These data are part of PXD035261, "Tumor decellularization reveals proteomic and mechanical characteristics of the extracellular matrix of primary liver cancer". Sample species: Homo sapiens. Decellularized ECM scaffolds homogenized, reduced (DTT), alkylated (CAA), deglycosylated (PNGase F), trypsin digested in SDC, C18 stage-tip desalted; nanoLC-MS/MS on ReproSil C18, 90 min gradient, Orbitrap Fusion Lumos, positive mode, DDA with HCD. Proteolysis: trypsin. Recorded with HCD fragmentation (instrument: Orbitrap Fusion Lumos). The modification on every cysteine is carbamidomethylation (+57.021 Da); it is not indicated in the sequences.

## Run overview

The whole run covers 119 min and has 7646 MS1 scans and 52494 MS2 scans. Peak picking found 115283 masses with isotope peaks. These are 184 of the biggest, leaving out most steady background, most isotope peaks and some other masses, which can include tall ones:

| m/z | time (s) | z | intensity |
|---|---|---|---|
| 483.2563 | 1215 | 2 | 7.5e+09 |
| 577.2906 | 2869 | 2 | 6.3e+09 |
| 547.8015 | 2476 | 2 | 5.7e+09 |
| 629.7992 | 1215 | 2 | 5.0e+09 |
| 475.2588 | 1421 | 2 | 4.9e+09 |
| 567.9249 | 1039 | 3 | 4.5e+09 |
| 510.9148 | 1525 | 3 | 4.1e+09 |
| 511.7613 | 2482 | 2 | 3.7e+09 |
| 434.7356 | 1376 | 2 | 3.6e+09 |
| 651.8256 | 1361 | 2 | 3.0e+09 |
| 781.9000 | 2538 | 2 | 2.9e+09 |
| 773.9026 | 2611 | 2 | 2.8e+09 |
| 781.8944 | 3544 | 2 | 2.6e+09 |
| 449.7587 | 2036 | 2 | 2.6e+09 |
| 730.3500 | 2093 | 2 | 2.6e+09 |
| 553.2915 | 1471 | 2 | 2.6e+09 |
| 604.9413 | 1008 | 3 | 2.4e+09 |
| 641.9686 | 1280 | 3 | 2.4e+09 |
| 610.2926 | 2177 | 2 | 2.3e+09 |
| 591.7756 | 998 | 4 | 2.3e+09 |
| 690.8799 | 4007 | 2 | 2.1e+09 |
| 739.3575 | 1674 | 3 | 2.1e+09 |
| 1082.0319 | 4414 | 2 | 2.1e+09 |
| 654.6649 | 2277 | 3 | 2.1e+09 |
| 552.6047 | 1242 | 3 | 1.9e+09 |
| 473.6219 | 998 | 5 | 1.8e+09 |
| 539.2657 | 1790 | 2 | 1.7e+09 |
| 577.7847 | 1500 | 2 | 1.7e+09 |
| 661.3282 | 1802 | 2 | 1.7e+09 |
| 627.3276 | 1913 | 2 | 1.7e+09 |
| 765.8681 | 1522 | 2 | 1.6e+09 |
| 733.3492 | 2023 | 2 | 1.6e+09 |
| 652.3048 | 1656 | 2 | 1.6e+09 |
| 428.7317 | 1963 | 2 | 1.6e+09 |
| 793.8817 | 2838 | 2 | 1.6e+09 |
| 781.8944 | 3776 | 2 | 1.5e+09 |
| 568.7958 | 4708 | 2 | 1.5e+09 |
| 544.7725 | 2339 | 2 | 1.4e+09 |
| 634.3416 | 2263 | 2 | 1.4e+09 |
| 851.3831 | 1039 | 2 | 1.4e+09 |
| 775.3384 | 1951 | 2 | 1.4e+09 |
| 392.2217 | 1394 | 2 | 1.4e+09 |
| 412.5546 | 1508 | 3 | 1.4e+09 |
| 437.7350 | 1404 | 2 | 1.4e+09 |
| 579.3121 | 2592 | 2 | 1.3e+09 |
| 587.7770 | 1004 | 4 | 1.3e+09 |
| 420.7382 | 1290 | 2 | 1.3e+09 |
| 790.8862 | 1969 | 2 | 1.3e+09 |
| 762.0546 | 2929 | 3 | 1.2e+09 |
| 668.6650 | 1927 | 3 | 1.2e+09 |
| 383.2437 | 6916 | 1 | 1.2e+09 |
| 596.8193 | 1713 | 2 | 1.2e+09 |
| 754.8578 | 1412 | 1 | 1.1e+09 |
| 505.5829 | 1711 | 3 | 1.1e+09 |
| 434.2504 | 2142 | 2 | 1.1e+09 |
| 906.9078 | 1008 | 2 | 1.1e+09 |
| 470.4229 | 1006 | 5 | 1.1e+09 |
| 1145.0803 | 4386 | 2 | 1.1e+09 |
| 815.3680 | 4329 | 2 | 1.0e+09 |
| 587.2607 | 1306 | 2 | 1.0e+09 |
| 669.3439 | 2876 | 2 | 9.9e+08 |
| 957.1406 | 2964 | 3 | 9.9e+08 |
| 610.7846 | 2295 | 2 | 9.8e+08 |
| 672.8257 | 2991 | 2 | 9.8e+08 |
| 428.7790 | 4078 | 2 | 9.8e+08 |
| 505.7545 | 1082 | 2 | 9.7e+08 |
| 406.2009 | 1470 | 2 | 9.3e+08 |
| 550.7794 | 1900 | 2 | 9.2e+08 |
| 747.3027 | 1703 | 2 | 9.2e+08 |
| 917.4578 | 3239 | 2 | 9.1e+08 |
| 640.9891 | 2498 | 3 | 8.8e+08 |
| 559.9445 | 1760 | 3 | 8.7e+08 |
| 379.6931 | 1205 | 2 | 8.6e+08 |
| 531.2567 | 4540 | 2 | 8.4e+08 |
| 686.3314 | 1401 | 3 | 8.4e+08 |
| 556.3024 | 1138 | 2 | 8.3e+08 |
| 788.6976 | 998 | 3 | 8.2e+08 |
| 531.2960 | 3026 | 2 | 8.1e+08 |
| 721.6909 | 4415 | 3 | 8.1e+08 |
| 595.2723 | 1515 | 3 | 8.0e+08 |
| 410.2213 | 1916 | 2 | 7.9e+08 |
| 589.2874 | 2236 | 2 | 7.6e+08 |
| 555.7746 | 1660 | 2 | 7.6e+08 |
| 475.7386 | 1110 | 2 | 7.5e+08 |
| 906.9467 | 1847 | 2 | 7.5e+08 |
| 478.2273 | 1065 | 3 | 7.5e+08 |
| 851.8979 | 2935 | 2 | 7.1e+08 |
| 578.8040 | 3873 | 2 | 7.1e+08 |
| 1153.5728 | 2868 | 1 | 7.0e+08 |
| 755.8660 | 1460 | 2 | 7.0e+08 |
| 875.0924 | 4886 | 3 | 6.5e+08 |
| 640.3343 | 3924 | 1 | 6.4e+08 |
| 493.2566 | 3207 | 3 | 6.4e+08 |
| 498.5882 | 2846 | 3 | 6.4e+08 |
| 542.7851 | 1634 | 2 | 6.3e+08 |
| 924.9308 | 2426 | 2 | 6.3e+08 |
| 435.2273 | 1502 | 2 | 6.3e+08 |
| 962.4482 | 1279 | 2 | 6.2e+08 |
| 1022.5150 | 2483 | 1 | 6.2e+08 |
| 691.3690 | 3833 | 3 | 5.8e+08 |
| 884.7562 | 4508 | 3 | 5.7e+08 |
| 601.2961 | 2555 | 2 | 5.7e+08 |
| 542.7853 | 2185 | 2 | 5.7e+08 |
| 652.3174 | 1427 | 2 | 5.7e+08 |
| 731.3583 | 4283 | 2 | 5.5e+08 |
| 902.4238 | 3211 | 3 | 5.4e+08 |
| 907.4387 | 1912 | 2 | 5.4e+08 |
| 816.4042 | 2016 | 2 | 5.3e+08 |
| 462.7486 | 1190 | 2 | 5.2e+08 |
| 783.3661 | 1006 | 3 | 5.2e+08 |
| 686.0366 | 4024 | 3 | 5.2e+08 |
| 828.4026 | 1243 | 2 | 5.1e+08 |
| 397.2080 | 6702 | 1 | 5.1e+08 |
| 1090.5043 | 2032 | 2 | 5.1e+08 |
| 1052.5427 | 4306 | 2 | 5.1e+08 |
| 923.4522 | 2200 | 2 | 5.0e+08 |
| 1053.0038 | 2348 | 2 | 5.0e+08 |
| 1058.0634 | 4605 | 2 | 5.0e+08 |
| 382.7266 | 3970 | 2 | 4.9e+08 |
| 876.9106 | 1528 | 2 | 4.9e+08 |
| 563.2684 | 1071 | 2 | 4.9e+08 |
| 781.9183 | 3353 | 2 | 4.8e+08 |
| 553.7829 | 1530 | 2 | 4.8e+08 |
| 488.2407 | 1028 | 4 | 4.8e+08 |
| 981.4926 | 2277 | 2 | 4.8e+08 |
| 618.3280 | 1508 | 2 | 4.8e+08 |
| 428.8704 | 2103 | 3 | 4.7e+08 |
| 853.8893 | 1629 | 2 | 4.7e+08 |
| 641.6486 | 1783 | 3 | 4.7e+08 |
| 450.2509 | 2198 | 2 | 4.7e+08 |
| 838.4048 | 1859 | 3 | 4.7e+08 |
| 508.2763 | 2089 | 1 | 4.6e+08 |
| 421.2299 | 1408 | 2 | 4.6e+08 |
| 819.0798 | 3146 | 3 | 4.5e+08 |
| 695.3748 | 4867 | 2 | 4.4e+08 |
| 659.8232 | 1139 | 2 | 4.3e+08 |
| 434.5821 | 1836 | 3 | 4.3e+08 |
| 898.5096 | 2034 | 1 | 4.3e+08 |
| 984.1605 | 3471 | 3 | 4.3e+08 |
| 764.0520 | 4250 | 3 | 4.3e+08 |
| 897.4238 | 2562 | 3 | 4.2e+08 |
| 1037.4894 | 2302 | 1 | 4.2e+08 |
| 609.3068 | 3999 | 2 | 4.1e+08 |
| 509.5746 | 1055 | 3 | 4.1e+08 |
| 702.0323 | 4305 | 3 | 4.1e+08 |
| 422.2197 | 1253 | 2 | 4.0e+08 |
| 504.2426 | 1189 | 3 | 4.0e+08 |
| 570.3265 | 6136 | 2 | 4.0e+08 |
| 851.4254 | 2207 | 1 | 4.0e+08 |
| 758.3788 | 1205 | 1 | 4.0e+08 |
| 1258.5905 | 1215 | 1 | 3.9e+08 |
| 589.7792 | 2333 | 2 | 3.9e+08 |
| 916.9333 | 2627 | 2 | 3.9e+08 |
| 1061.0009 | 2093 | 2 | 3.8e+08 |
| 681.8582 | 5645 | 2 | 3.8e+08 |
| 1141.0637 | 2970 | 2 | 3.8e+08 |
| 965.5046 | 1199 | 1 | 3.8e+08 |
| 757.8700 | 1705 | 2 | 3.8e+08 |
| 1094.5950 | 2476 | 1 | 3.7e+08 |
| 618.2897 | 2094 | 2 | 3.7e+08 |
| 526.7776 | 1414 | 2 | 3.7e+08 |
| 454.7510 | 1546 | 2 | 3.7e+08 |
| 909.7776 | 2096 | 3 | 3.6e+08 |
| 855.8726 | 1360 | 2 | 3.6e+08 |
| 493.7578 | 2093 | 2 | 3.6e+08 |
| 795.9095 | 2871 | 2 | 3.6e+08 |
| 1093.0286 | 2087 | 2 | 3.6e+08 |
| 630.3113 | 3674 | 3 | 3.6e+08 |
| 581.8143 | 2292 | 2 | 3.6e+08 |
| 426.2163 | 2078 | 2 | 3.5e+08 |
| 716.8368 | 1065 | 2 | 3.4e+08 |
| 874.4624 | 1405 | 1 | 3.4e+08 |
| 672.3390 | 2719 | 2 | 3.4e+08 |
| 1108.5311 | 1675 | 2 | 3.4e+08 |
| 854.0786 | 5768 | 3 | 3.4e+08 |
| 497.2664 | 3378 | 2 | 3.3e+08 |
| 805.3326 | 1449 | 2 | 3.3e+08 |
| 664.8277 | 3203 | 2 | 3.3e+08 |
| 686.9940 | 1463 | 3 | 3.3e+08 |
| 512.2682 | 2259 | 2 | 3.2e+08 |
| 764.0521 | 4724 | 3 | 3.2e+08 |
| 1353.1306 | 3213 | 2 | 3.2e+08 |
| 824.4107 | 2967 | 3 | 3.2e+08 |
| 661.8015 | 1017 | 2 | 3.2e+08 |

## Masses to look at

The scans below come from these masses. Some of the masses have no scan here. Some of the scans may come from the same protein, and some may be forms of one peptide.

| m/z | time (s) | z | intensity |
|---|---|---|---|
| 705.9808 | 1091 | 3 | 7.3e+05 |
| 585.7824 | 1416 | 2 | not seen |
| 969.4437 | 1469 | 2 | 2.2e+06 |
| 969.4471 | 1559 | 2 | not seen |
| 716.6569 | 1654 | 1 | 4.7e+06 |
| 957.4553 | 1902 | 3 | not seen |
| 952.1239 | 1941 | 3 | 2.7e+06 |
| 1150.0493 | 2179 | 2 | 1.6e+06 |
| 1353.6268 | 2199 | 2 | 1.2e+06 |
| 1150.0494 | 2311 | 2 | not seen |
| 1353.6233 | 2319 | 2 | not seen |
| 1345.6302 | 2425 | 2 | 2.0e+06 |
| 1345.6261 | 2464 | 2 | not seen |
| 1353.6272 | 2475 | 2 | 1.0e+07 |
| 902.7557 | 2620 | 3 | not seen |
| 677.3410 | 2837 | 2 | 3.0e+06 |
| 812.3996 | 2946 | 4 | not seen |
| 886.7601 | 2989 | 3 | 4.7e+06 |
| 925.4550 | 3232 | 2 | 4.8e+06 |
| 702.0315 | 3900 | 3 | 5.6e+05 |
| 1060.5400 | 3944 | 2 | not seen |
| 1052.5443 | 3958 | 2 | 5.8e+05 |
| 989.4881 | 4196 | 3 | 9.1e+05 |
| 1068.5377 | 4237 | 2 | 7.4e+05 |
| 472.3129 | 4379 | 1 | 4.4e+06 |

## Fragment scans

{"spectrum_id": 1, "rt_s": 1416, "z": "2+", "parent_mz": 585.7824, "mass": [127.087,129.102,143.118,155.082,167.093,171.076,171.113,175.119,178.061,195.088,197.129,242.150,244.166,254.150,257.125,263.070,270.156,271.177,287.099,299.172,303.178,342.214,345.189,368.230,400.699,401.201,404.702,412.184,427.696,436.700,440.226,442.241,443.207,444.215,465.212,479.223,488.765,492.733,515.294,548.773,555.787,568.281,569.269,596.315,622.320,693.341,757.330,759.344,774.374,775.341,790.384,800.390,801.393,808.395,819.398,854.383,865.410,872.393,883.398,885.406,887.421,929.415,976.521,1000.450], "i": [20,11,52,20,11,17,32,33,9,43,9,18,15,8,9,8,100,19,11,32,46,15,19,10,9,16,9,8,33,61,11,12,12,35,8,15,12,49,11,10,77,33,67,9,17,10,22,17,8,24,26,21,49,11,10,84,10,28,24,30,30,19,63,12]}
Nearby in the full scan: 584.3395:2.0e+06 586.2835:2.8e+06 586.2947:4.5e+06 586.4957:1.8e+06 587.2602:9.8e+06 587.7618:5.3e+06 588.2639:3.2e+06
Annotation:
y(1) 175.119
y(3) 345.189
y(7) 775.341
y(8) 872.393
y(8)++ 436.700
y(9) 929.415
y(9)++ 465.212
y(10) 1000.450
b(2) 171.113
b(3) 242.150
b(4) 299.172
b(10) 883.398
y(2)-H2O 270.156
y(4)-H2O 440.226
y(8)-CH4SO 808.395
y(8)-CH4SO++ 404.702
b(10)-CH4SO 819.398
a(2) 143.118
a(4) 271.177
Candidate: GLAGPP(+15.99)GM(+15.99)P(+15.99)GP(+15.99)R (doubtful); alternatively GLAGP(+15.99)P(+15.99)GM(+15.99)P(+15.99)GPR (doubtful); alternatively GLAGP(+15.99)P(+15.99)GM(+15.99)PGP(+15.99)R (doubtful); alternatively GLAGP(+15.99)P(+15.99)GMP(+15.99)GP(+15.99)R (doubtful)
The site of the modification is ambiguous.
Source protein: Collagen alpha-1(III) chain (COL3A1, P02461), if the peptide is right

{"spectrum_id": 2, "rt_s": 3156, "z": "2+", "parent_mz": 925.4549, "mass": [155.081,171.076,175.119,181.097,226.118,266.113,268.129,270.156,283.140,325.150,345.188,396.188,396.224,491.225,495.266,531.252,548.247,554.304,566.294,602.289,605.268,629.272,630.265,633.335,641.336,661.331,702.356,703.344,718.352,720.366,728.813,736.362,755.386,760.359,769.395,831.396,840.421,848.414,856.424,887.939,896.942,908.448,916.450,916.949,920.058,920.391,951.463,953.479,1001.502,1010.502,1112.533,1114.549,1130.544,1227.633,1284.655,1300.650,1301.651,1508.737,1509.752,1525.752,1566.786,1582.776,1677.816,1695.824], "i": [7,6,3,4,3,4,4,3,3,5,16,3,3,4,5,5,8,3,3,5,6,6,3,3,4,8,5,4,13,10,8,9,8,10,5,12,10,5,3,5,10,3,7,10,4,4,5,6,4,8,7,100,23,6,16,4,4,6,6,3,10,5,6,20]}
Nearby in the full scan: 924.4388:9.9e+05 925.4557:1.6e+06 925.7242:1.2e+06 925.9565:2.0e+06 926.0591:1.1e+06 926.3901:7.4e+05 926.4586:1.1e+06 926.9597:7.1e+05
Annotation:
y(1) 175.119
y(3) 345.188
y(5) 531.252
y(6) 602.289
y(8) 760.359
y(9) 831.396
y(11) 1001.502
y(12) 1114.549
y(13) 1227.633
y(14) 1284.655
y(16) 1525.752
y(17) 1582.776
y(18) 1695.824
y(18)++ 848.414
y(19)++ 896.942
b(2) 155.081
b(3) 268.129
b(4) 325.150
b(8) 736.362
y(16)-NH3 1508.737
y(18)-H2O 1677.816
y(19)-H2O++ 887.939
b(6)-H2O 548.247
b(7)-H2O 605.268
b(8)-H2O 718.352
b(13)-NH3 1130.544
b(15)-H2O 1301.651
precursor-H2O++ 916.450
precursor-NH3++ 916.949
P(+15.99)G internal 171.076
y(16)-NH3 isotope 1509.752
Candidate: GPP(+15.99)GP(+15.99)QGLP(+15.99)GLAGTAGEP(+15.99)GR (leaning)
Source protein: Collagen alpha-1(III) chain (COL3A1, P02461), if the peptide is right

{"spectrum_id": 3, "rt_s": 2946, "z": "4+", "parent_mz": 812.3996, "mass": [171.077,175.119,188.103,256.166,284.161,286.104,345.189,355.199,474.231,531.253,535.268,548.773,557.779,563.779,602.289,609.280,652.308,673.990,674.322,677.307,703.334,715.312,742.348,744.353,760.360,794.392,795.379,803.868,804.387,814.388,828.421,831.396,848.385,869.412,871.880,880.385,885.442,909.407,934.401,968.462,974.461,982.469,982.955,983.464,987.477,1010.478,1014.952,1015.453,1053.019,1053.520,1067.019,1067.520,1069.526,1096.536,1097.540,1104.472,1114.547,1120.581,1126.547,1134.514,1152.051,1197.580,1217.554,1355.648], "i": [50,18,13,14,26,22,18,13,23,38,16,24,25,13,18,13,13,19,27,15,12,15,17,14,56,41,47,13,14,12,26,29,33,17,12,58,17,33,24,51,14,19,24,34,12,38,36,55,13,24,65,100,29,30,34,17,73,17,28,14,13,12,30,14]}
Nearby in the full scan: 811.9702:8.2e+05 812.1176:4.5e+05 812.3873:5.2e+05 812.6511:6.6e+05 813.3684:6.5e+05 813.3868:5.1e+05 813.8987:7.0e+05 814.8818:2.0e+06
Annotation:
y(1) 175.119
y(3) 345.189
y(4) 474.231
y(5) 531.253
y(6) 602.289
y(7) 703.334
y(8) 760.360
y(9) 831.396
y(12) 1114.547
y(12)++ 557.779
b(19)++ 869.412
b(22)++ 1010.478
b(22)+++ 673.990
b(23)++ 1067.019
b(25)++ 1152.051
y(8)-H2O 742.348
y(12)-H2O 1096.536
y(12)-H2O++ 548.773
GLP(+15.99) internal 284.161
P(+15.99)GLA internal 355.199
b(22)+++ isotope 674.322
b(23)++ isotope 1067.520
y(12)-H2O isotope 1097.540
Candidate: GESGKP(+15.99)GANGLSGERGPP(+15.99)GPQGLP(+15.99)GLAGTAGEP(+15.99)GR (doubtful); alternatively GESGKPGANGLSGERGP(+15.99)P(+15.99)GPQGLP(+15.99)GLAGTAGEP(+15.99)GR (doubtful)
The site of the modification is ambiguous.
Source protein: Collagen alpha-1(III) chain (COL3A1, P02461), if the peptide is right

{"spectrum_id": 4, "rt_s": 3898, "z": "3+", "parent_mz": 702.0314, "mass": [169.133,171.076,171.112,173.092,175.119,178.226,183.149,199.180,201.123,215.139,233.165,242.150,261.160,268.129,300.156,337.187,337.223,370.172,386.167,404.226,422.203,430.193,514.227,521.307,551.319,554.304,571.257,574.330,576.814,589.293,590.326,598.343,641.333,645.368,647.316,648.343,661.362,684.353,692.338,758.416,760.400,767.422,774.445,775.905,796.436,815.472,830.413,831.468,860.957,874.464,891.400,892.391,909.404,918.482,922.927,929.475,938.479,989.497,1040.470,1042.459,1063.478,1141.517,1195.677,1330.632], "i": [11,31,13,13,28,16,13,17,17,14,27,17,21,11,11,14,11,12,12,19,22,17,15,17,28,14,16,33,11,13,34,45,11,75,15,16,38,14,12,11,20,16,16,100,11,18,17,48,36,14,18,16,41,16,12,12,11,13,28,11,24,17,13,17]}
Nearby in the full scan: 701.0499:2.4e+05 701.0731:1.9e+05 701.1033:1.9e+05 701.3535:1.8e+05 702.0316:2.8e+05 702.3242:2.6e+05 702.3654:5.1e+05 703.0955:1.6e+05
Annotation: no ion series assigned
Candidate: unknown

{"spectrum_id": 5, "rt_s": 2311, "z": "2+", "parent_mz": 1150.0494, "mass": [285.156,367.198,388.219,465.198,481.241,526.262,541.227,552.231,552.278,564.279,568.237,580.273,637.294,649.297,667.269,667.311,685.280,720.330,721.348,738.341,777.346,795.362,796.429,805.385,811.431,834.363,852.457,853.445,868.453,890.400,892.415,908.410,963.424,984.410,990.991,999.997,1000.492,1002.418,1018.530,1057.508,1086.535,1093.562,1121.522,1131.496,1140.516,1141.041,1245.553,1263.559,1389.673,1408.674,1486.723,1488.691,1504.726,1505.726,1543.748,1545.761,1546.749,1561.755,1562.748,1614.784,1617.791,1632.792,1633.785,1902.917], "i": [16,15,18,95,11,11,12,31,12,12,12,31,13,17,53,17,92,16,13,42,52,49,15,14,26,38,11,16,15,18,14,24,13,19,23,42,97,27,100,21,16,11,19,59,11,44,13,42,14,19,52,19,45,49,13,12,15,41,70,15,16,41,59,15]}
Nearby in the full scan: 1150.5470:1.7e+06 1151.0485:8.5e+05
Annotation:
y(8) 811.431
y(9) 868.453
y(12) 1093.562
y(17) 1504.726
y(18) 1561.755
y(19) 1632.792
y(23)++ 999.997
b(7) 568.237
b(8) 667.311
b(9) 738.341
b(10) 795.362
b(11) 892.415
b(16) 1263.559
y(16)-H2O 1389.673
y(17)-H2O 1486.723
y(18)-H2O 1543.748
y(19)-H2O 1614.784
y(23)-H2O++ 990.991
b(8)-H2O 649.297
b(9)-H2O 720.330
b(10)-H2O 777.346
b(16)-H2O 1245.553
precursor-H2O++ 1141.041
QGV internal 285.156
PP(+15.99)GV internal 367.198
P(+15.99)GPQGV internal 552.278
y(23)++ isotope 1000.492
y(17) isotope 1505.726
y(18) isotope 1562.748
y(19) isotope 1633.785
Candidate: GEGGPP(+15.99)GVAGPP(+15.99)GGSGPAGP(+15.99)P(+15.99)GPQGVK (doubtful); alternatively GEGGPP(+15.99)GVAGPP(+15.99)GGSGPAGPP(+15.99)GP(+15.99)QGVK (doubtful)
The site of the modification is ambiguous.
Source protein: Collagen alpha-1(III) chain (COL3A1, P02461), if the peptide is right

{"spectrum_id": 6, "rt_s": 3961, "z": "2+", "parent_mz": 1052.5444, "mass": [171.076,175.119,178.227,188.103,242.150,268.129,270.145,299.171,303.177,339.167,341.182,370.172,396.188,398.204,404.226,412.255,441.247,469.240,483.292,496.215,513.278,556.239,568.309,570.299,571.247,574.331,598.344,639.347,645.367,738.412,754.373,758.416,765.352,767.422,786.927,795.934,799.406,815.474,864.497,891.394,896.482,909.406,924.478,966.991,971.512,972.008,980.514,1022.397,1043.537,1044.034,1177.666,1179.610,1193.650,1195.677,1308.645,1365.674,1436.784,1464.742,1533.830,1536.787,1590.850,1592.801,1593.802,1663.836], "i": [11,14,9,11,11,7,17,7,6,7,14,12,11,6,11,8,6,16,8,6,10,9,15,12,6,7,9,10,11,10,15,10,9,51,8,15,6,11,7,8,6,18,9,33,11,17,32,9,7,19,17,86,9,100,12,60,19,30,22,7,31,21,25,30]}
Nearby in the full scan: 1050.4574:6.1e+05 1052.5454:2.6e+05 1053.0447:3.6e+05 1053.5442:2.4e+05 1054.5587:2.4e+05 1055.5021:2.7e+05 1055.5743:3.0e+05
Annotation:
y(1) 175.119
y(3) 303.177
y(4) 404.226
y(6) 574.331
y(7) 645.367
y(9) 815.474
y(13) 1195.677
y(13)++ 598.344
y(16) 1436.784
y(17) 1533.830
y(17)++ 767.422
y(18) 1590.850
y(18)++ 795.934
y(22)++ 980.514
b(7) 571.247
b(11) 909.406
y(13)-H2O 1177.666
y(17)-H2O++ 758.416
y(18)-H2O++ 786.927
y(22)-H2O++ 971.512
y(22)-NH3++ 972.008
b(6)-H2O 496.215
b(11)-H2O 891.394
precursor-H2O++ 1043.537
precursor-NH3++ 1044.034
P(+15.99)G internal 171.076
GIA internal 242.150
GPP(+15.99) internal 268.129
GIAG internal 299.171
PP(+15.99)GA internal 339.167
P(+15.99)GAQ internal 370.172
QGPP(+15.99) internal 396.188
Candidate: GSP(+15.99)GAQGPP(+15.99)GAP(+15.99)GPLGIAGITGAR (doubtful)
Source protein: Collagen alpha-1(III) chain (COL3A1, P02461), if the peptide is right

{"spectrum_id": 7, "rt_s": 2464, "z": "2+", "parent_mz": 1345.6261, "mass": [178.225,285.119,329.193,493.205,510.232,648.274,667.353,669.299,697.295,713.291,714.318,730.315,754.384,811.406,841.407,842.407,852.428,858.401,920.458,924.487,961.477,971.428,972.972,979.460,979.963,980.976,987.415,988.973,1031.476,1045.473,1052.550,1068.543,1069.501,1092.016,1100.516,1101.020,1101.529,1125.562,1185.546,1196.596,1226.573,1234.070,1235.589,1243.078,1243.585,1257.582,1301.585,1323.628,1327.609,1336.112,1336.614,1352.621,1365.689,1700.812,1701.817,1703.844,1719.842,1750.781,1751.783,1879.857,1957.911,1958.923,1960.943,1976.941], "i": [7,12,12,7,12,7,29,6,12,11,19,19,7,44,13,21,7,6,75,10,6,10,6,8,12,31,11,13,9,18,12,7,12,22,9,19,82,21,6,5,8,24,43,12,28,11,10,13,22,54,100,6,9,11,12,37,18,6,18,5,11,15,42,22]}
Annotation:
y(3) 329.193
y(7) 667.353
y(8) 754.384
y(9) 811.406
y(10) 924.487
y(12) 1052.550
y(15) 1365.689
y(19) 1703.844
y(19)++ 852.428
y(22) 1960.943
y(22)++ 980.976
y(25)++ 1101.529
y(28)++ 1243.585
b(8) 730.315
b(11) 987.415
b(21) 1879.857
b(8)-NH3 713.291
precursor-H2O++ 1336.614
P(+15.99)GN internal 285.119
Candidate: GFP(+15.99)GNP(+15.99)GAP(+15.99)GSP(+15.99)GPAGQQGAIGSP(+15.99)GPAGPR (doubtful)
Source protein: Collagen alpha-1(III) chain (COL3A1, P02461), if the peptide is right

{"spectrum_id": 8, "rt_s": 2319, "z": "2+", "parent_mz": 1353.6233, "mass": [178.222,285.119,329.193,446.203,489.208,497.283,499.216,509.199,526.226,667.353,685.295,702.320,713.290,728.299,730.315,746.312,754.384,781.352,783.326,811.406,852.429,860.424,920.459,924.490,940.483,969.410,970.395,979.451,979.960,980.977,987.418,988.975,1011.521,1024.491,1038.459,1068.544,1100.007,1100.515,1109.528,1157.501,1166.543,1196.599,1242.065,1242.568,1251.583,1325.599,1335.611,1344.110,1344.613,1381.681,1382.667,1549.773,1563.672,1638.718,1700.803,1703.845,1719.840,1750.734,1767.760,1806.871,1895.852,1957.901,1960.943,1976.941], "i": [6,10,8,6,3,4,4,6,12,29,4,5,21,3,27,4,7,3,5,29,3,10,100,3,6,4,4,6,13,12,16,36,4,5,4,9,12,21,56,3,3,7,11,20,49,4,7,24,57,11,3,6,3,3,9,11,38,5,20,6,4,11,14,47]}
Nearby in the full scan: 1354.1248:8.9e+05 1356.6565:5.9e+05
Annotation:
y(3) 329.193
y(5) 497.283
y(7) 667.353
y(8) 754.384
y(9) 811.406
y(10) 924.490
y(17) 1549.773
y(19) 1719.840
y(19)++ 860.424
y(20) 1806.871
y(22) 1976.941
y(22)++ 988.975
y(23)++ 1024.491
y(25)++ 1109.528
y(26)++ 1166.543
y(28)++ 1251.583
b(5) 489.208
b(8) 730.315
b(11) 987.418
b(21) 1895.852
y(22)-H2O++ 979.960
y(25)-H2O++ 1100.515
y(28)-H2O++ 1242.568
b(8)-NH3 713.290
b(11)-H2O 969.410
b(11)-NH3 970.395
a(8) 702.320
precursor-H2O++ 1344.613
P(+15.99)GN internal 285.119
P(+15.99)GAP(+15.99)GS internal 499.216
P(+15.99)GNP(+15.99)GA internal 526.226
Candidate: GFP(+15.99)GNP(+15.99)GAP(+15.99)GSP(+15.99)GP(+15.99)AGQQGAIGSP(+15.99)GPAGPR (doubtful); alternatively GFP(+15.99)GNP(+15.99)GAP(+15.99)GSP(+15.99)GPAGQQGAIGSP(+15.99)GP(+15.99)AGPR (doubtful)
The site of the modification is ambiguous.
Source protein: Collagen alpha-1(III) chain (COL3A1, P02461), if the peptide is right

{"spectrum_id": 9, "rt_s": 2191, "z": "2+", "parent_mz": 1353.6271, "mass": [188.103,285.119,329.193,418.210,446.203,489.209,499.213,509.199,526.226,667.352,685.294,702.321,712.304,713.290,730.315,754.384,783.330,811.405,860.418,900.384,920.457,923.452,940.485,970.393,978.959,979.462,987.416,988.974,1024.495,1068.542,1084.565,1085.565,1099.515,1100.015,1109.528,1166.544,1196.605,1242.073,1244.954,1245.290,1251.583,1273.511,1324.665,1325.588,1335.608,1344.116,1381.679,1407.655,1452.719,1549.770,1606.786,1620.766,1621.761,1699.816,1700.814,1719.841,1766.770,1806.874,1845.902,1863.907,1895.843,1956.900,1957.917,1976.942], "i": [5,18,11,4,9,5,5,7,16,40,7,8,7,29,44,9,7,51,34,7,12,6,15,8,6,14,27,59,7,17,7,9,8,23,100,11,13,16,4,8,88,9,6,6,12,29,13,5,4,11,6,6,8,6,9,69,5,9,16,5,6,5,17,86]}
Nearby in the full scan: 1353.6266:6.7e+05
Annotation: no ion series assigned
Candidate: unknown

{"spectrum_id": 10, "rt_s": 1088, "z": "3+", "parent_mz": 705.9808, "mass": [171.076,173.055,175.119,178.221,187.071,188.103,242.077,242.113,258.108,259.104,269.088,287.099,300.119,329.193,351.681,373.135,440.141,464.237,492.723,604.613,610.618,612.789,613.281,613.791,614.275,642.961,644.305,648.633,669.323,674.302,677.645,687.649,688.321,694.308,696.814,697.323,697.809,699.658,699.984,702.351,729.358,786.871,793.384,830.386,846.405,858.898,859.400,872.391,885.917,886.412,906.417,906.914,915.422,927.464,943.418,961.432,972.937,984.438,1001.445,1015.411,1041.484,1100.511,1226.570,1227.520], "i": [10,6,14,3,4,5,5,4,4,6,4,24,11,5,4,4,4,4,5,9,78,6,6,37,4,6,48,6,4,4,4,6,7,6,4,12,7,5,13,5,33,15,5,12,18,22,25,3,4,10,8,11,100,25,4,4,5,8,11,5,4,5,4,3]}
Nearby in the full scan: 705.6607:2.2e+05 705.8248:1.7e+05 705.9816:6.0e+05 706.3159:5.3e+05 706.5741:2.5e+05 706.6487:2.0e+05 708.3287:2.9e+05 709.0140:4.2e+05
Annotation:
y(1) 175.119
y(7) 702.351
y(7)++ 351.681
y(9) 846.405
y(10) 961.432
y(13)++ 644.305
y(15)++ 729.358
y(16)++ 786.871
y(17)++ 830.386
y(18)++ 858.898
y(19)++ 915.422
y(19)+++ 610.618
y(20)+++ 648.633
b(2) 173.055
b(3) 287.099
y(10)-H2O 943.418
y(11)-NH3 1100.511
y(19)-H2O++ 906.417
y(19)-NH3++ 906.914
b(3)-H2O 269.088
b(5)-NH3 440.141
a(3) 259.104
precursor-H2O+++ 699.984
P(+15.99)G internal 171.076
P(+15.99)GS internal 258.108
P(+15.99)GSD internal 373.135
y(18)++ isotope 859.400
Candidate: DGNP(+15.99)GSDGLP(+15.99)GRDGSP(+15.99)GGKGDR (leaning)
Source protein: Collagen alpha-1(III) chain (COL3A1, P02461), if the peptide is right

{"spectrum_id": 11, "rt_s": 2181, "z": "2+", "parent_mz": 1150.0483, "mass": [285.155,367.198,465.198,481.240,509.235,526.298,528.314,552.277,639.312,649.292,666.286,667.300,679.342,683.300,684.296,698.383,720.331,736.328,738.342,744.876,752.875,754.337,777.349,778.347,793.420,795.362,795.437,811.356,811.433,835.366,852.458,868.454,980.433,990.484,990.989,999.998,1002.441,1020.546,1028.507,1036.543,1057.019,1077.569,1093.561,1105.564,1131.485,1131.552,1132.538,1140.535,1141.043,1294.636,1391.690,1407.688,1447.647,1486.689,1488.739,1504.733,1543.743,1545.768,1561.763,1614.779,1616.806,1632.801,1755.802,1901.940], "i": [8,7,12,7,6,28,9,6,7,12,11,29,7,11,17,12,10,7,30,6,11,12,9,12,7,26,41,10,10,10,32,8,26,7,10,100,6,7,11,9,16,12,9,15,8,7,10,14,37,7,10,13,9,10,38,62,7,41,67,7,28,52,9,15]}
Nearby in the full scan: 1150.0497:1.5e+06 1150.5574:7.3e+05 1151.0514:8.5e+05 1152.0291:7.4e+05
Annotation:
y(5) 528.314
y(7) 698.383
y(8) 795.437
y(9) 852.458
y(11) 1036.543
y(12) 1093.561
y(15) 1294.636
y(16) 1407.688
y(17) 1504.733
y(17)++ 752.875
y(18) 1561.763
y(19) 1632.801
y(22) 1901.940
y(23)++ 999.998
y(24)++ 1028.507
y(25)++ 1057.019
b(8) 667.300
b(9) 738.342
b(10) 795.362
b(18) 1447.647
y(15)-NH3++ 639.312
y(18)-H2O 1543.743
y(19)-H2O 1614.779
y(23)-H2O++ 990.989
b(8)-H2O 649.292
b(9)-H2O 720.331
b(10)-H2O 777.349
precursor-H2O++ 1141.043
QGV internal 285.155
PP(+15.99)GV internal 367.198
P(+15.99)AGPP(+15.99)G internal 509.235
P(+15.99)GPQGV internal 552.277
Candidate: GEGGPP(+15.99)GVAGPP(+15.99)GGSGP(+15.99)AGPP(+15.99)GPQGVK (tentative); alternatively GEGGPP(+15.99)GVAGP(+15.99)P(+15.99)GGSGPAGPP(+15.99)GPQGVK (doubtful)
The site of the modification is ambiguous.
Source protein: Collagen alpha-1(III) chain (COL3A1, P02461), if the peptide is right

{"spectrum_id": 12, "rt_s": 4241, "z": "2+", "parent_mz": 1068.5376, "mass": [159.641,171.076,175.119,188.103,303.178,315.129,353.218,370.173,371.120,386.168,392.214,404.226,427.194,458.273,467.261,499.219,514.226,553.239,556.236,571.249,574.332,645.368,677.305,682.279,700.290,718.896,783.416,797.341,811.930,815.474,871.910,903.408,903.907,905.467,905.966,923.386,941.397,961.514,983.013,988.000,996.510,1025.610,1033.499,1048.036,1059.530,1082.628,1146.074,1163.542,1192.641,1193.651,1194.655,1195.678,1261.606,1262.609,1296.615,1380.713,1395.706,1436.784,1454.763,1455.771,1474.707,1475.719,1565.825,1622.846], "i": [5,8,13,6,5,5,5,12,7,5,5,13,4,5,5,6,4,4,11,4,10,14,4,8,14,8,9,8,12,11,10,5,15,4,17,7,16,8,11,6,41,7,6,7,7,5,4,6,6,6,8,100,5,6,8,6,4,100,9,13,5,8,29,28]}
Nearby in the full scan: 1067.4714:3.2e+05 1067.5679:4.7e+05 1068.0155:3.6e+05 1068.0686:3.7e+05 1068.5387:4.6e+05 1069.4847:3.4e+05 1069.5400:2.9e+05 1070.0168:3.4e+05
Annotation: no ion series assigned
Candidate: no confident match

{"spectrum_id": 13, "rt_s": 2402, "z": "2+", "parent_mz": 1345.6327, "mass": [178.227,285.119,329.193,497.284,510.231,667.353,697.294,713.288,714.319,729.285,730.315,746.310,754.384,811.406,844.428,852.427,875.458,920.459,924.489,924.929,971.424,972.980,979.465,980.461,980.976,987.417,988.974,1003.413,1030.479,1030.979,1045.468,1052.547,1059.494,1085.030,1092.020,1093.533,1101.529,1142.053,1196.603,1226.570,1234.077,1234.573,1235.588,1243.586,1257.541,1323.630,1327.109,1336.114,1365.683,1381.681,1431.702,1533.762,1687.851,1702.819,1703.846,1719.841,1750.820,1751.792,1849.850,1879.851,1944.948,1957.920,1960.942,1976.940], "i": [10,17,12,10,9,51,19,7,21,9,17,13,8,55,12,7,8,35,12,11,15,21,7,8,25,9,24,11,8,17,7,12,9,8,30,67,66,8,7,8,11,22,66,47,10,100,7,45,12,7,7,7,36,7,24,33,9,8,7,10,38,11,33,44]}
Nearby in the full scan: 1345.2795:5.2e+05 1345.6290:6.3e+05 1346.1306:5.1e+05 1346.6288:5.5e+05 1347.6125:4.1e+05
Annotation:
y(3) 329.193
y(5) 497.284
y(7) 667.353
y(8) 754.384
y(9) 811.406
y(10) 924.489
y(12) 1052.547
y(15) 1365.683
y(19) 1703.846
y(19)++ 852.427
y(22) 1960.942
y(22)++ 980.976
y(25)++ 1101.529
y(28)++ 1243.586
b(8) 730.315
b(11) 987.417
b(21) 1879.851
y(28)-H2O++ 1234.573
b(8)-NH3 713.288
P(+15.99)GN internal 285.119
Candidate: GFP(+15.99)GNP(+15.99)GAP(+15.99)GSP(+15.99)GPAGQQGAIGSP(+15.99)GPAGPR (doubtful)
Source protein: Collagen alpha-1(III) chain (COL3A1, P02461), if the peptide is right

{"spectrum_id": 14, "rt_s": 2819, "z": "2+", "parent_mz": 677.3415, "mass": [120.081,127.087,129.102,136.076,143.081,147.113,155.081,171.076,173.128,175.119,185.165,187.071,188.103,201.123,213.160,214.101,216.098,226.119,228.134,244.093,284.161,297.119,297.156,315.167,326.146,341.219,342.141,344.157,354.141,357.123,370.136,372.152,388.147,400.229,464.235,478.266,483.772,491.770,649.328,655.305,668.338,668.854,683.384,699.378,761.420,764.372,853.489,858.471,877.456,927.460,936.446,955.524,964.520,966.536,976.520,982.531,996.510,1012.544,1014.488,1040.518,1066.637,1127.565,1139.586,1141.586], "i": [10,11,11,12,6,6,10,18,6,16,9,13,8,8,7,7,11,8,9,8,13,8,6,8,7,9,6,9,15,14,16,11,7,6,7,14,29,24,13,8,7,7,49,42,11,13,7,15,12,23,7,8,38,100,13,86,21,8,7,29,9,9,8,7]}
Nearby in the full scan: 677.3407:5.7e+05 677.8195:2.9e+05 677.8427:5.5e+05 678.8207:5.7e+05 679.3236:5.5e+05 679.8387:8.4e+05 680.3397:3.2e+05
Annotation:
y(1) 175.119
y(7) 699.378
y(10) 982.531
y(10)++ 491.770
b(2) 187.071
b(3) 244.093
b(5) 372.152
b(8) 655.305
b(5)-H2O 354.141
a(3) 216.098
a(5) 344.157
precursor-H2O++ 668.338
P(+15.99)GL internal 284.161
Candidate: GEGGAP(+15.99)GLP(+15.99)GIAGP(+15.99)R (doubtful)
Source protein: Collagen alpha-1(III) chain (COL3A1, P02461), if the peptide is right

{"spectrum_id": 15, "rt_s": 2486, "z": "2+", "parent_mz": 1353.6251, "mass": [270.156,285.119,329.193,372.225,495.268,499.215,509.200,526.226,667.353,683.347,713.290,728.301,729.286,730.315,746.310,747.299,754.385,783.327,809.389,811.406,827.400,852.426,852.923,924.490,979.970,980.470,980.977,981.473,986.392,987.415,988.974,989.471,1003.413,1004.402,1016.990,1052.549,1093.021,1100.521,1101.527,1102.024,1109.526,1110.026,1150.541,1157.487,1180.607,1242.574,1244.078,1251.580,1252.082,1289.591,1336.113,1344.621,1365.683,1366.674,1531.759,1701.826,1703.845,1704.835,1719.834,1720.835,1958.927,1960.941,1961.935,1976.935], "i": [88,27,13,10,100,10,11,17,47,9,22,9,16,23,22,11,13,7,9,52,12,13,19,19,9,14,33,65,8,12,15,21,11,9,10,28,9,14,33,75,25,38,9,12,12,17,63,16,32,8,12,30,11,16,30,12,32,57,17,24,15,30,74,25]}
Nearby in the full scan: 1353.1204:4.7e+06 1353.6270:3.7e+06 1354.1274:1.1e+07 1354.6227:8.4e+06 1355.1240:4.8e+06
Annotation:
y(3) 329.193
y(7) 667.353
y(8) 754.385
y(9) 811.406
y(10) 924.490
y(12) 1052.549
y(13) 1180.607
y(15) 1365.683
y(15)++ 683.347
y(19) 1719.834
y(22) 1976.935
y(22)++ 988.974
y(25)++ 1109.526
y(28)++ 1251.580
b(8) 730.315
b(11) 987.415
b(13) 1157.487
y(17)-H2O 1531.759
y(19)-H2O 1701.826
y(22)-H2O 1958.927
y(22)-H2O++ 979.970
y(22)-NH3++ 980.470
y(25)-H2O++ 1100.521
y(28)-H2O++ 1242.574
b(8)-NH3 713.290
precursor-H2O++ 1344.621
P(+15.99)GN internal 285.119
P(+15.99)GAP(+15.99)GS internal 499.215
P(+15.99)GNP(+15.99)GA internal 526.226
y(22)++ isotope 989.471
y(25)++ isotope 1110.026
y(28)++ isotope 1252.082
y(19) isotope 1720.835
Candidate: GFP(+15.99)GNP(+15.99)GAP(+15.99)GSP(+15.99)GP(+15.99)AGQQGAIGSP(+15.99)GPAGPR (doubtful)
Source protein: Collagen alpha-1(III) chain (COL3A1, P02461), if the peptide is right

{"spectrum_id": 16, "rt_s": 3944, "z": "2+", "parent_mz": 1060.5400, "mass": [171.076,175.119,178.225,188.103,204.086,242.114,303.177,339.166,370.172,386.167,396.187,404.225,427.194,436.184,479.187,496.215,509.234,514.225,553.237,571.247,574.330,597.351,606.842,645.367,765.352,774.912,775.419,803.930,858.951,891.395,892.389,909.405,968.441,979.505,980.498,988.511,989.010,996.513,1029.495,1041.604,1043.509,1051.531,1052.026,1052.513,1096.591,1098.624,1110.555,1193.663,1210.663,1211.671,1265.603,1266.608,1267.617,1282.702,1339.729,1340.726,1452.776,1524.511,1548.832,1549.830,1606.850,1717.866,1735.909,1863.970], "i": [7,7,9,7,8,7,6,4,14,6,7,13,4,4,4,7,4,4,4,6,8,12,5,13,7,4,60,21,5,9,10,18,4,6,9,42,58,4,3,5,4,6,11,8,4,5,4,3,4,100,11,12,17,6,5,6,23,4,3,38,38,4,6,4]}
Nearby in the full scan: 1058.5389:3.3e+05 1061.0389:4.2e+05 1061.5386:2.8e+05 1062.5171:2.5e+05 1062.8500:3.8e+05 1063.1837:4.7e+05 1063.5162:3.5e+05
Annotation:
y(1) 175.119
y(3) 303.177
y(4) 404.225
y(6) 574.330
y(7) 645.367
y(11) 1041.604
y(12) 1098.624
y(13) 1211.671
y(14) 1282.702
y(15) 1339.729
y(16) 1452.776
y(17) 1549.830
y(17)++ 775.419
y(18) 1606.850
y(18)++ 803.930
y(22)++ 988.511
b(5) 386.167
b(6) 514.225
b(7) 571.247
b(11) 909.405
y(13)-H2O 1193.663
y(19)-H2O++ 858.951
y(22)-H2O++ 979.505
b(6)-H2O 496.215
b(7)-H2O 553.237
b(11)-H2O 891.395
precursor-H2O++ 1051.531
precursor-NH3++ 1052.026
P(+15.99)G internal 171.076
P(+15.99)GA internal 242.114
PP(+15.99)GA internal 339.166
P(+15.99)GAQ internal 370.172
QGPP(+15.99) internal 396.187
P(+15.99)GAQG internal 427.194
PP(+15.99)GAP(+15.99)G internal 509.234
y(22)++ isotope 989.010
y(15) isotope 1340.726
Candidate: GSP(+15.99)GAQGPP(+15.99)GAP(+15.99)GP(+15.99)LGIAGITGAR (tentative)
Source protein: Collagen alpha-1(III) chain (COL3A1, P02461), if the peptide is right

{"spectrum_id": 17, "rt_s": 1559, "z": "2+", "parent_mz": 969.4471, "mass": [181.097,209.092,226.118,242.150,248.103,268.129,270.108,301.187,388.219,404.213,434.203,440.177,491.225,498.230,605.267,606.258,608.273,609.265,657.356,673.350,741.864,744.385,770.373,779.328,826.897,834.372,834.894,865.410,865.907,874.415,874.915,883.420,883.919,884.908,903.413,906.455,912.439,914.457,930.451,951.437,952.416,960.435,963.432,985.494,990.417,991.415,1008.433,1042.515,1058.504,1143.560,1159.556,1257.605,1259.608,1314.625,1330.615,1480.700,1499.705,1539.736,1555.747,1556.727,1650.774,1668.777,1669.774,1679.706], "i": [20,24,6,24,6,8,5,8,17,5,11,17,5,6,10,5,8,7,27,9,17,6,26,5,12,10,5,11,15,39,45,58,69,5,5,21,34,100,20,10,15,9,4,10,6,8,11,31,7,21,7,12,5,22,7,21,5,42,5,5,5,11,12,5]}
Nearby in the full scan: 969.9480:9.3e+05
Annotation:
y(3) 301.187
y(4) 388.219
y(7) 657.356
y(8) 744.385
y(10) 914.457
y(11) 985.494
y(12) 1042.515
y(13) 1143.560
y(14) 1257.605
y(15) 1314.625
y(19) 1668.777
y(19)++ 834.894
y(20)++ 883.420
b(3) 270.108
b(5) 440.177
y(17)-H2O 1480.700
y(19)-H2O 1650.774
y(20)-H2O++ 874.415
y(20)-NH3++ 874.915
y(21)-NH3++ 903.413
precursor-H2O++ 960.435
GPP(+15.99) internal 268.129
y(20)++ isotope 883.919
y(19) isotope 1669.774
Candidate: DGPP(+15.99)GP(+15.99)AGNTGAP(+15.99)GSP(+15.99)GVSGPK (leaning)
Source protein: Collagen alpha-1(III) chain (COL3A1, P02461), if the peptide is right

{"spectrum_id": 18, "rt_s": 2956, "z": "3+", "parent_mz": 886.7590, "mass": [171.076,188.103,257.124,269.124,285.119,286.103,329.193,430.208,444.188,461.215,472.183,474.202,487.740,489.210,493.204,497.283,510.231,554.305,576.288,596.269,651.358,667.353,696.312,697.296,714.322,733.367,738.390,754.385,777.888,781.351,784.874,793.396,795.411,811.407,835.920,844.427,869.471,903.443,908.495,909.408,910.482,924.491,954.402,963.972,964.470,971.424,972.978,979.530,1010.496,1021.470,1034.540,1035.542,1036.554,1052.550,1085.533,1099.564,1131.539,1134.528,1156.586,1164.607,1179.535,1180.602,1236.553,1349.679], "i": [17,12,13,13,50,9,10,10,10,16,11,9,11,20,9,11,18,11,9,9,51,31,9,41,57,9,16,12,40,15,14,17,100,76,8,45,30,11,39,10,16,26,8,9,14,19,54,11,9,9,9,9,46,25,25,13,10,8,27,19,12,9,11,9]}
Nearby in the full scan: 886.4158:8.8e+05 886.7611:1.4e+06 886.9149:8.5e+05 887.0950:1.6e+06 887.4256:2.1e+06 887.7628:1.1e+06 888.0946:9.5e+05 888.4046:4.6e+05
Annotation:
y(3) 329.193
y(5) 497.283
y(6) 554.305
y(7) 651.358
y(8) 738.390
y(9) 795.411
y(10) 908.495
y(11) 979.530
y(12) 1036.554
y(13) 1164.607
y(19)++ 844.427
y(22)++ 972.978
y(25)++ 1085.533
b(5) 489.210
b(8) 714.322
b(11) 971.424
y(19)-NH3++ 835.920
y(22)-H2O++ 963.972
y(22)-NH3++ 964.470
b(5)-NH3 472.183
b(8)-H2O 696.312
b(8)-NH3 697.296
b(11)-NH3 954.402
a(5) 461.215
P(+15.99)G internal 171.076
QQ internal 257.124
GNP internal 269.124
P(+15.99)GN internal 285.119
P(+15.99)GNPGA internal 510.231
Candidate: GFP(+15.99)GNPGAP(+15.99)GSP(+15.99)GPAGQQGAIGSPGPAGPR (doubtful)
Source protein: Collagen alpha-1(III) chain (COL3A1, P02461), if the peptide is right

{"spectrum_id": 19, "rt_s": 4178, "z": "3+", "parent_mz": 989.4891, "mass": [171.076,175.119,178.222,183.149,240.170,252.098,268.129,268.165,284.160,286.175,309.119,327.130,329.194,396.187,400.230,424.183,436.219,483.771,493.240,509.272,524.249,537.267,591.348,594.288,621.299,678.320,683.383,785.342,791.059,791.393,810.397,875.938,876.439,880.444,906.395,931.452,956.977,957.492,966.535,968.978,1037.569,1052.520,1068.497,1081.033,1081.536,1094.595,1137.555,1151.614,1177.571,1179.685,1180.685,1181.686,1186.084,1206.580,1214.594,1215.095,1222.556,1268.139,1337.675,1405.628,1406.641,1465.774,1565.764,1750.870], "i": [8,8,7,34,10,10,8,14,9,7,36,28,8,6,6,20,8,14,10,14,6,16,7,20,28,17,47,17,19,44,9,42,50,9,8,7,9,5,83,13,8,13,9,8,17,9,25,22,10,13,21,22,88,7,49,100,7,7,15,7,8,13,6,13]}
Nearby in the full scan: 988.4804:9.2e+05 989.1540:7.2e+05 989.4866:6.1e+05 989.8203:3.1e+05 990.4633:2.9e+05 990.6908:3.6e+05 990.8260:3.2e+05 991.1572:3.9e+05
Annotation:
y(1) 175.119
y(3) 329.194
y(4) 400.230
y(7) 683.383
y(10) 966.535
y(10)++ 483.771
y(11) 1037.569
y(12) 1094.595
y(13) 1151.614
y(15) 1337.675
y(16) 1465.774
y(19) 1750.870
y(19)++ 875.938
y(23)++ 1052.520
y(24)++ 1081.033
y(25)++ 1137.555
y(26)++ 1186.084
y(27)++ 1214.594
b(2) 171.076
y(20)-NH3++ 931.452
y(26)-NH3++ 1177.571
GPP(+15.99) internal 268.129
GPI internal 268.165
P(+15.99)GL internal 284.160
P(+15.99)GPAG internal 396.187
PP(+15.99)GPA internal 436.219
PP(+15.99)GPAG internal 493.240
P(+15.99)GIAGP internal 509.272
P(+15.99)GPAGQ internal 524.249
y(19)++ isotope 876.439
y(24)++ isotope 1081.536
y(27)++ isotope 1215.095
Candidate: GP(+15.99)TGPIGPP(+15.99)GPAGQP(+15.99)GDKGEGGAP(+15.99)GLP(+15.99)GIAGPR (tentative); alternatively GPTGP(+15.99)IGPP(+15.99)GPAGQP(+15.99)GDKGEGGAP(+15.99)GLP(+15.99)GIAGPR (doubtful)
The site of the modification is ambiguous.
Source protein: Collagen alpha-1(III) chain (COL3A1, P02461), if the peptide is right

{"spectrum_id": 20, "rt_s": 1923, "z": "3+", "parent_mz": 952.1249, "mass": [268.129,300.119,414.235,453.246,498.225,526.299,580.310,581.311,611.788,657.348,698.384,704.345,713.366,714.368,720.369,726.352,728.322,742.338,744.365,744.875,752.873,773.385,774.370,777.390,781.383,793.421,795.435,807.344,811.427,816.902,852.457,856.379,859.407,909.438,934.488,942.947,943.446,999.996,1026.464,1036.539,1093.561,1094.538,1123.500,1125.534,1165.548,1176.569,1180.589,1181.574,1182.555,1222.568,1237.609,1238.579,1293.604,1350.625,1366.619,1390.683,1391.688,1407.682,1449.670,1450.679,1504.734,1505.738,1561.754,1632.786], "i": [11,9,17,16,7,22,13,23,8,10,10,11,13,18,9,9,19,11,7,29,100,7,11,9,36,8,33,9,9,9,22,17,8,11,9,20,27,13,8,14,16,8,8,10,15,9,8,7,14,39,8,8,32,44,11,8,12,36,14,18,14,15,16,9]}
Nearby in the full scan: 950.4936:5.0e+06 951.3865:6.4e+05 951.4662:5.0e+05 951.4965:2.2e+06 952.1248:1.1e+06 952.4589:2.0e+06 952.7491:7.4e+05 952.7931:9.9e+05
Annotation:
y(7) 698.384
y(8) 795.435
y(9) 852.457
y(11) 1036.539
y(12) 1093.561
y(13) 1180.589
y(14) 1237.609
y(16) 1407.682
y(16)++ 704.345
y(17) 1504.734
y(17)++ 752.873
y(18) 1561.754
y(18)++ 781.383
y(19) 1632.786
y(19)++ 816.902
y(23)++ 999.996
y(31)+++ 909.438
b(8) 742.338
b(10) 856.379
b(13) 1123.500
b(14) 1222.568
b(14)++ 611.788
b(15) 1293.604
b(16) 1350.625
y(4)-NH3 414.235
y(17)-NH3++ 744.365
GPP(+15.99) internal 268.129
P(+15.99)GE internal 300.119
y(17) isotope 1505.738
Candidate: GAP(+15.99)GEKGEGGPP(+15.99)GVAGPP(+15.99)GGSGP(+15.99)AGPP(+15.99)GPQGVK (doubtful)
Source protein: Collagen alpha-1(III) chain (COL3A1, P02461), if the peptide is right

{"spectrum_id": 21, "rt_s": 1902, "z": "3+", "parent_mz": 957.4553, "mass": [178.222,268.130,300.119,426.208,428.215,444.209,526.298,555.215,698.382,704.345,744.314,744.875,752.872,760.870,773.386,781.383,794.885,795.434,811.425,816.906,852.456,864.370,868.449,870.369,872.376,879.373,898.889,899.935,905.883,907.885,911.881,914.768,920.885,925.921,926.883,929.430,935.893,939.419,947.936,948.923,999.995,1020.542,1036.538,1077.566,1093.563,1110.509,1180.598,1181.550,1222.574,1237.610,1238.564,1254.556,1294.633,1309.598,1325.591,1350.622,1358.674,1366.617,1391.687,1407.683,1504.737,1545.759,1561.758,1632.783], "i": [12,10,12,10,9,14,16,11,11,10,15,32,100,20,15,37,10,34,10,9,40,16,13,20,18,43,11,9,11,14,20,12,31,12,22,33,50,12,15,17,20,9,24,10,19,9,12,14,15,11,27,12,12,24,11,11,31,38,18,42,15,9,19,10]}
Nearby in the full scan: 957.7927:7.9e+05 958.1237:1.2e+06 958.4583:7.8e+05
Annotation:
y(7) 698.382
y(8) 795.434
y(9) 852.456
y(11) 1036.538
y(12) 1093.563
y(13) 1180.598
y(14) 1237.610
y(15) 1294.633
y(16) 1407.683
y(16)++ 704.345
y(17) 1504.737
y(17)++ 752.872
y(18) 1561.758
y(18)++ 781.383
y(19) 1632.783
y(19)++ 816.906
y(31)+++ 914.768
b(14) 1238.564
b(15) 1309.598
b(16) 1366.617
GPP(+15.99) internal 268.130
P(+15.99)GE internal 300.119
P(+15.99)GEK internal 428.215
EKGE internal 444.209
Candidate: GAP(+15.99)GEKGEGGP(+15.99)P(+15.99)GVAGPP(+15.99)GGSGP(+15.99)AGPP(+15.99)GPQGVK (doubtful); alternatively GAP(+15.99)GEKGEGGP(+15.99)P(+15.99)GVAGPP(+15.99)GGSGPAGP(+15.99)P(+15.99)GPQGVK (doubtful)
The site of the modification is ambiguous.
Source protein: Collagen alpha-1(III) chain (COL3A1, P02461), if the peptide is right

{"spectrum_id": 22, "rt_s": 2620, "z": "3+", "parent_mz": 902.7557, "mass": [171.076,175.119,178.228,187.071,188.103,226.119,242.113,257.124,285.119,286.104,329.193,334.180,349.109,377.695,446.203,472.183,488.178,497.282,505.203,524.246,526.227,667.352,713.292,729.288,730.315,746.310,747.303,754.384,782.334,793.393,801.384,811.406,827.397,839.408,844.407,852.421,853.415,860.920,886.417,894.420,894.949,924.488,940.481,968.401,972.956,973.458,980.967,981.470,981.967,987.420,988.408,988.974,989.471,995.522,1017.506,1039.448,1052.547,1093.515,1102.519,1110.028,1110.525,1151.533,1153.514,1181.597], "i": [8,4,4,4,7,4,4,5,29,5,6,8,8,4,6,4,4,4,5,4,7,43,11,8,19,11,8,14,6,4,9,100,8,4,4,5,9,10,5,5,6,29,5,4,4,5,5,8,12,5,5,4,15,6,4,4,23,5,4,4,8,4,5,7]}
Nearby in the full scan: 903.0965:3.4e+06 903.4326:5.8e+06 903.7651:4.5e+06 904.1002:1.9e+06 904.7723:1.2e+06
Annotation:
y(1) 175.119
y(3) 329.193
y(5) 497.282
y(7) 667.352
y(7)++ 334.180
y(8) 754.384
y(8)++ 377.695
y(9) 811.406
y(10) 924.488
y(11) 995.522
y(12) 1052.547
y(22)++ 988.974
b(8) 730.315
b(11) 987.420
y(9)-H2O 793.393
b(5)-NH3 472.183
b(8)-NH3 713.292
P(+15.99)G internal 171.076
GPA internal 226.119
P(+15.99)GA internal 242.113
QQ internal 257.124
P(+15.99)GN internal 285.119
P(+15.99)GNP(+15.99)GA internal 526.227
Candidate: GFP(+15.99)GNP(+15.99)GAP(+15.99)GSP(+15.99)GP(+15.99)AGQQGAIGSP(+15.99)GPAGPR (doubtful)
Source protein: Collagen alpha-1(III) chain (COL3A1, P02461), if the peptide is right

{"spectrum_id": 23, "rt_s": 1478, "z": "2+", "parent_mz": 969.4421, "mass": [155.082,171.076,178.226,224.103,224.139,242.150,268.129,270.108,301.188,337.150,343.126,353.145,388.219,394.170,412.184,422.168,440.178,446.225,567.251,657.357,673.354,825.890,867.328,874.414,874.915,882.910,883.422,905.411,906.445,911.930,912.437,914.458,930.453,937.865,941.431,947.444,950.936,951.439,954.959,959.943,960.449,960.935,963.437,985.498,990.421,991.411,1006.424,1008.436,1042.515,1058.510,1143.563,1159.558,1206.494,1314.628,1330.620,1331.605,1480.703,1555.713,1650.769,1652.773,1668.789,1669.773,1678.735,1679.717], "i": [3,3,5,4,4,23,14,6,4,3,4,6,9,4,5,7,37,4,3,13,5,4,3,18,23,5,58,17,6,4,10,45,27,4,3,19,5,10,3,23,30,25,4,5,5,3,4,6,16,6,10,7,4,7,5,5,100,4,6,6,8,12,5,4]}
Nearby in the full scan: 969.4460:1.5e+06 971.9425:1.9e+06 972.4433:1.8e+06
Annotation:
y(3) 301.188
y(4) 388.219
y(7) 657.357
y(10) 914.458
y(11) 985.498
y(12) 1042.515
y(13) 1143.563
y(15) 1314.628
y(19) 1668.789
y(20)++ 883.422
y(21)++ 911.930
b(3) 270.108
b(5) 440.178
y(17)-H2O 1480.703
y(19)-H2O 1650.769
y(19)-H2O++ 825.890
y(20)-H2O++ 874.414
y(20)-NH3++ 874.915
b(5)-H2O 422.168
b(12)-H2O 1006.424
a(5) 412.184
precursor-H2O++ 960.449
precursor-NH3++ 960.935
GP internal 155.082
P(+15.99)G internal 171.076
GPP(+15.99) internal 268.129
Candidate: DGPP(+15.99)GP(+15.99)AGNTGAP(+15.99)GSP(+15.99)GVSGPK (leaning)
Source protein: Collagen alpha-1(III) chain (COL3A1, P02461), if the peptide is right

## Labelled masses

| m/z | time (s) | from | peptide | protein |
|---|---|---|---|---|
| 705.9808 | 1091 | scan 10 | DGNP(+15.99)GSDGLP(+15.99)GRDGSP(+15.99)GGKGDR (uncertain) | COL3A1, if the peptide is right |
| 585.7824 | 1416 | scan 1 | GLAGPP(+15.99)GM(+15.99)P(+15.99)GP(+15.99)R (only a guess) | COL3A1, if the peptide is right |
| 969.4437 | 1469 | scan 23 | DGPP(+15.99)GP(+15.99)AGNTGAP(+15.99)GSP(+15.99)GVSGPK (uncertain) | COL3A1, if the peptide is right |
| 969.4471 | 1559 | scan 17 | DGPP(+15.99)GP(+15.99)AGNTGAP(+15.99)GSP(+15.99)GVSGPK (uncertain) | COL3A1, if the peptide is right |
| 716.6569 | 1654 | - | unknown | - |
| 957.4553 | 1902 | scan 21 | GAP(+15.99)GEKGEGGP(+15.99)P(+15.99)GVAGPP(+15.99)GGSGP(+15.99)AGPP(+15.99)GPQGVK (only a guess) | COL3A1, if the peptide is right |
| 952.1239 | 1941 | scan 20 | GAP(+15.99)GEKGEGGPP(+15.99)GVAGPP(+15.99)GGSGP(+15.99)AGPP(+15.99)GPQGVK (only a guess) | COL3A1, if the peptide is right |
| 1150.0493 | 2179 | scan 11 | GEGGPP(+15.99)GVAGPP(+15.99)GGSGP(+15.99)AGPP(+15.99)GPQGVK (uncertain) | COL3A1, if the peptide is right |
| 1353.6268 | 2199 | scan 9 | unknown | - |
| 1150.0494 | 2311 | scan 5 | GEGGPP(+15.99)GVAGPP(+15.99)GGSGPAGP(+15.99)P(+15.99)GPQGVK (only a guess) | COL3A1, if the peptide is right |
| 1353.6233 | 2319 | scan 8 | GFP(+15.99)GNP(+15.99)GAP(+15.99)GSP(+15.99)GP(+15.99)AGQQGAIGSP(+15.99)GPAGPR (only a guess) | COL3A1, if the peptide is right |
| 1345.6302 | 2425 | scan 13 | GFP(+15.99)GNP(+15.99)GAP(+15.99)GSP(+15.99)GPAGQQGAIGSP(+15.99)GPAGPR (only a guess) | COL3A1, if the peptide is right |
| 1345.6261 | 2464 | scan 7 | GFP(+15.99)GNP(+15.99)GAP(+15.99)GSP(+15.99)GPAGQQGAIGSP(+15.99)GPAGPR (only a guess) | COL3A1, if the peptide is right |
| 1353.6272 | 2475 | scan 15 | GFP(+15.99)GNP(+15.99)GAP(+15.99)GSP(+15.99)GP(+15.99)AGQQGAIGSP(+15.99)GPAGPR (only a guess) | COL3A1, if the peptide is right |
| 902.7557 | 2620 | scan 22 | GFP(+15.99)GNP(+15.99)GAP(+15.99)GSP(+15.99)GP(+15.99)AGQQGAIGSP(+15.99)GPAGPR (only a guess) | COL3A1, if the peptide is right |
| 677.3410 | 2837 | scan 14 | GEGGAP(+15.99)GLP(+15.99)GIAGP(+15.99)R (only a guess) | COL3A1, if the peptide is right |
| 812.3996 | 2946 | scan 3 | GESGKP(+15.99)GANGLSGERGPP(+15.99)GPQGLP(+15.99)GLAGTAGEP(+15.99)GR (only a guess) | COL3A1, if the peptide is right |
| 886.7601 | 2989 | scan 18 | GFP(+15.99)GNPGAP(+15.99)GSP(+15.99)GPAGQQGAIGSPGPAGPR (only a guess) | COL3A1, if the peptide is right |
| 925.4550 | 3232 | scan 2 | GPP(+15.99)GP(+15.99)QGLP(+15.99)GLAGTAGEP(+15.99)GR (uncertain) | COL3A1, if the peptide is right |
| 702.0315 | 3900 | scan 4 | unknown | - |
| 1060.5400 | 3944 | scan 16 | GSP(+15.99)GAQGPP(+15.99)GAP(+15.99)GP(+15.99)LGIAGITGAR (uncertain) | COL3A1, if the peptide is right |
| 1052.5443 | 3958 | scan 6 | GSP(+15.99)GAQGPP(+15.99)GAP(+15.99)GPLGIAGITGAR (only a guess) | COL3A1, if the peptide is right |
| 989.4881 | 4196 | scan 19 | GP(+15.99)TGPIGPP(+15.99)GPAGQP(+15.99)GDKGEGGAP(+15.99)GLP(+15.99)GIAGPR (uncertain) | COL3A1, if the peptide is right |
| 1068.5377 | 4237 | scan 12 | unknown | - |
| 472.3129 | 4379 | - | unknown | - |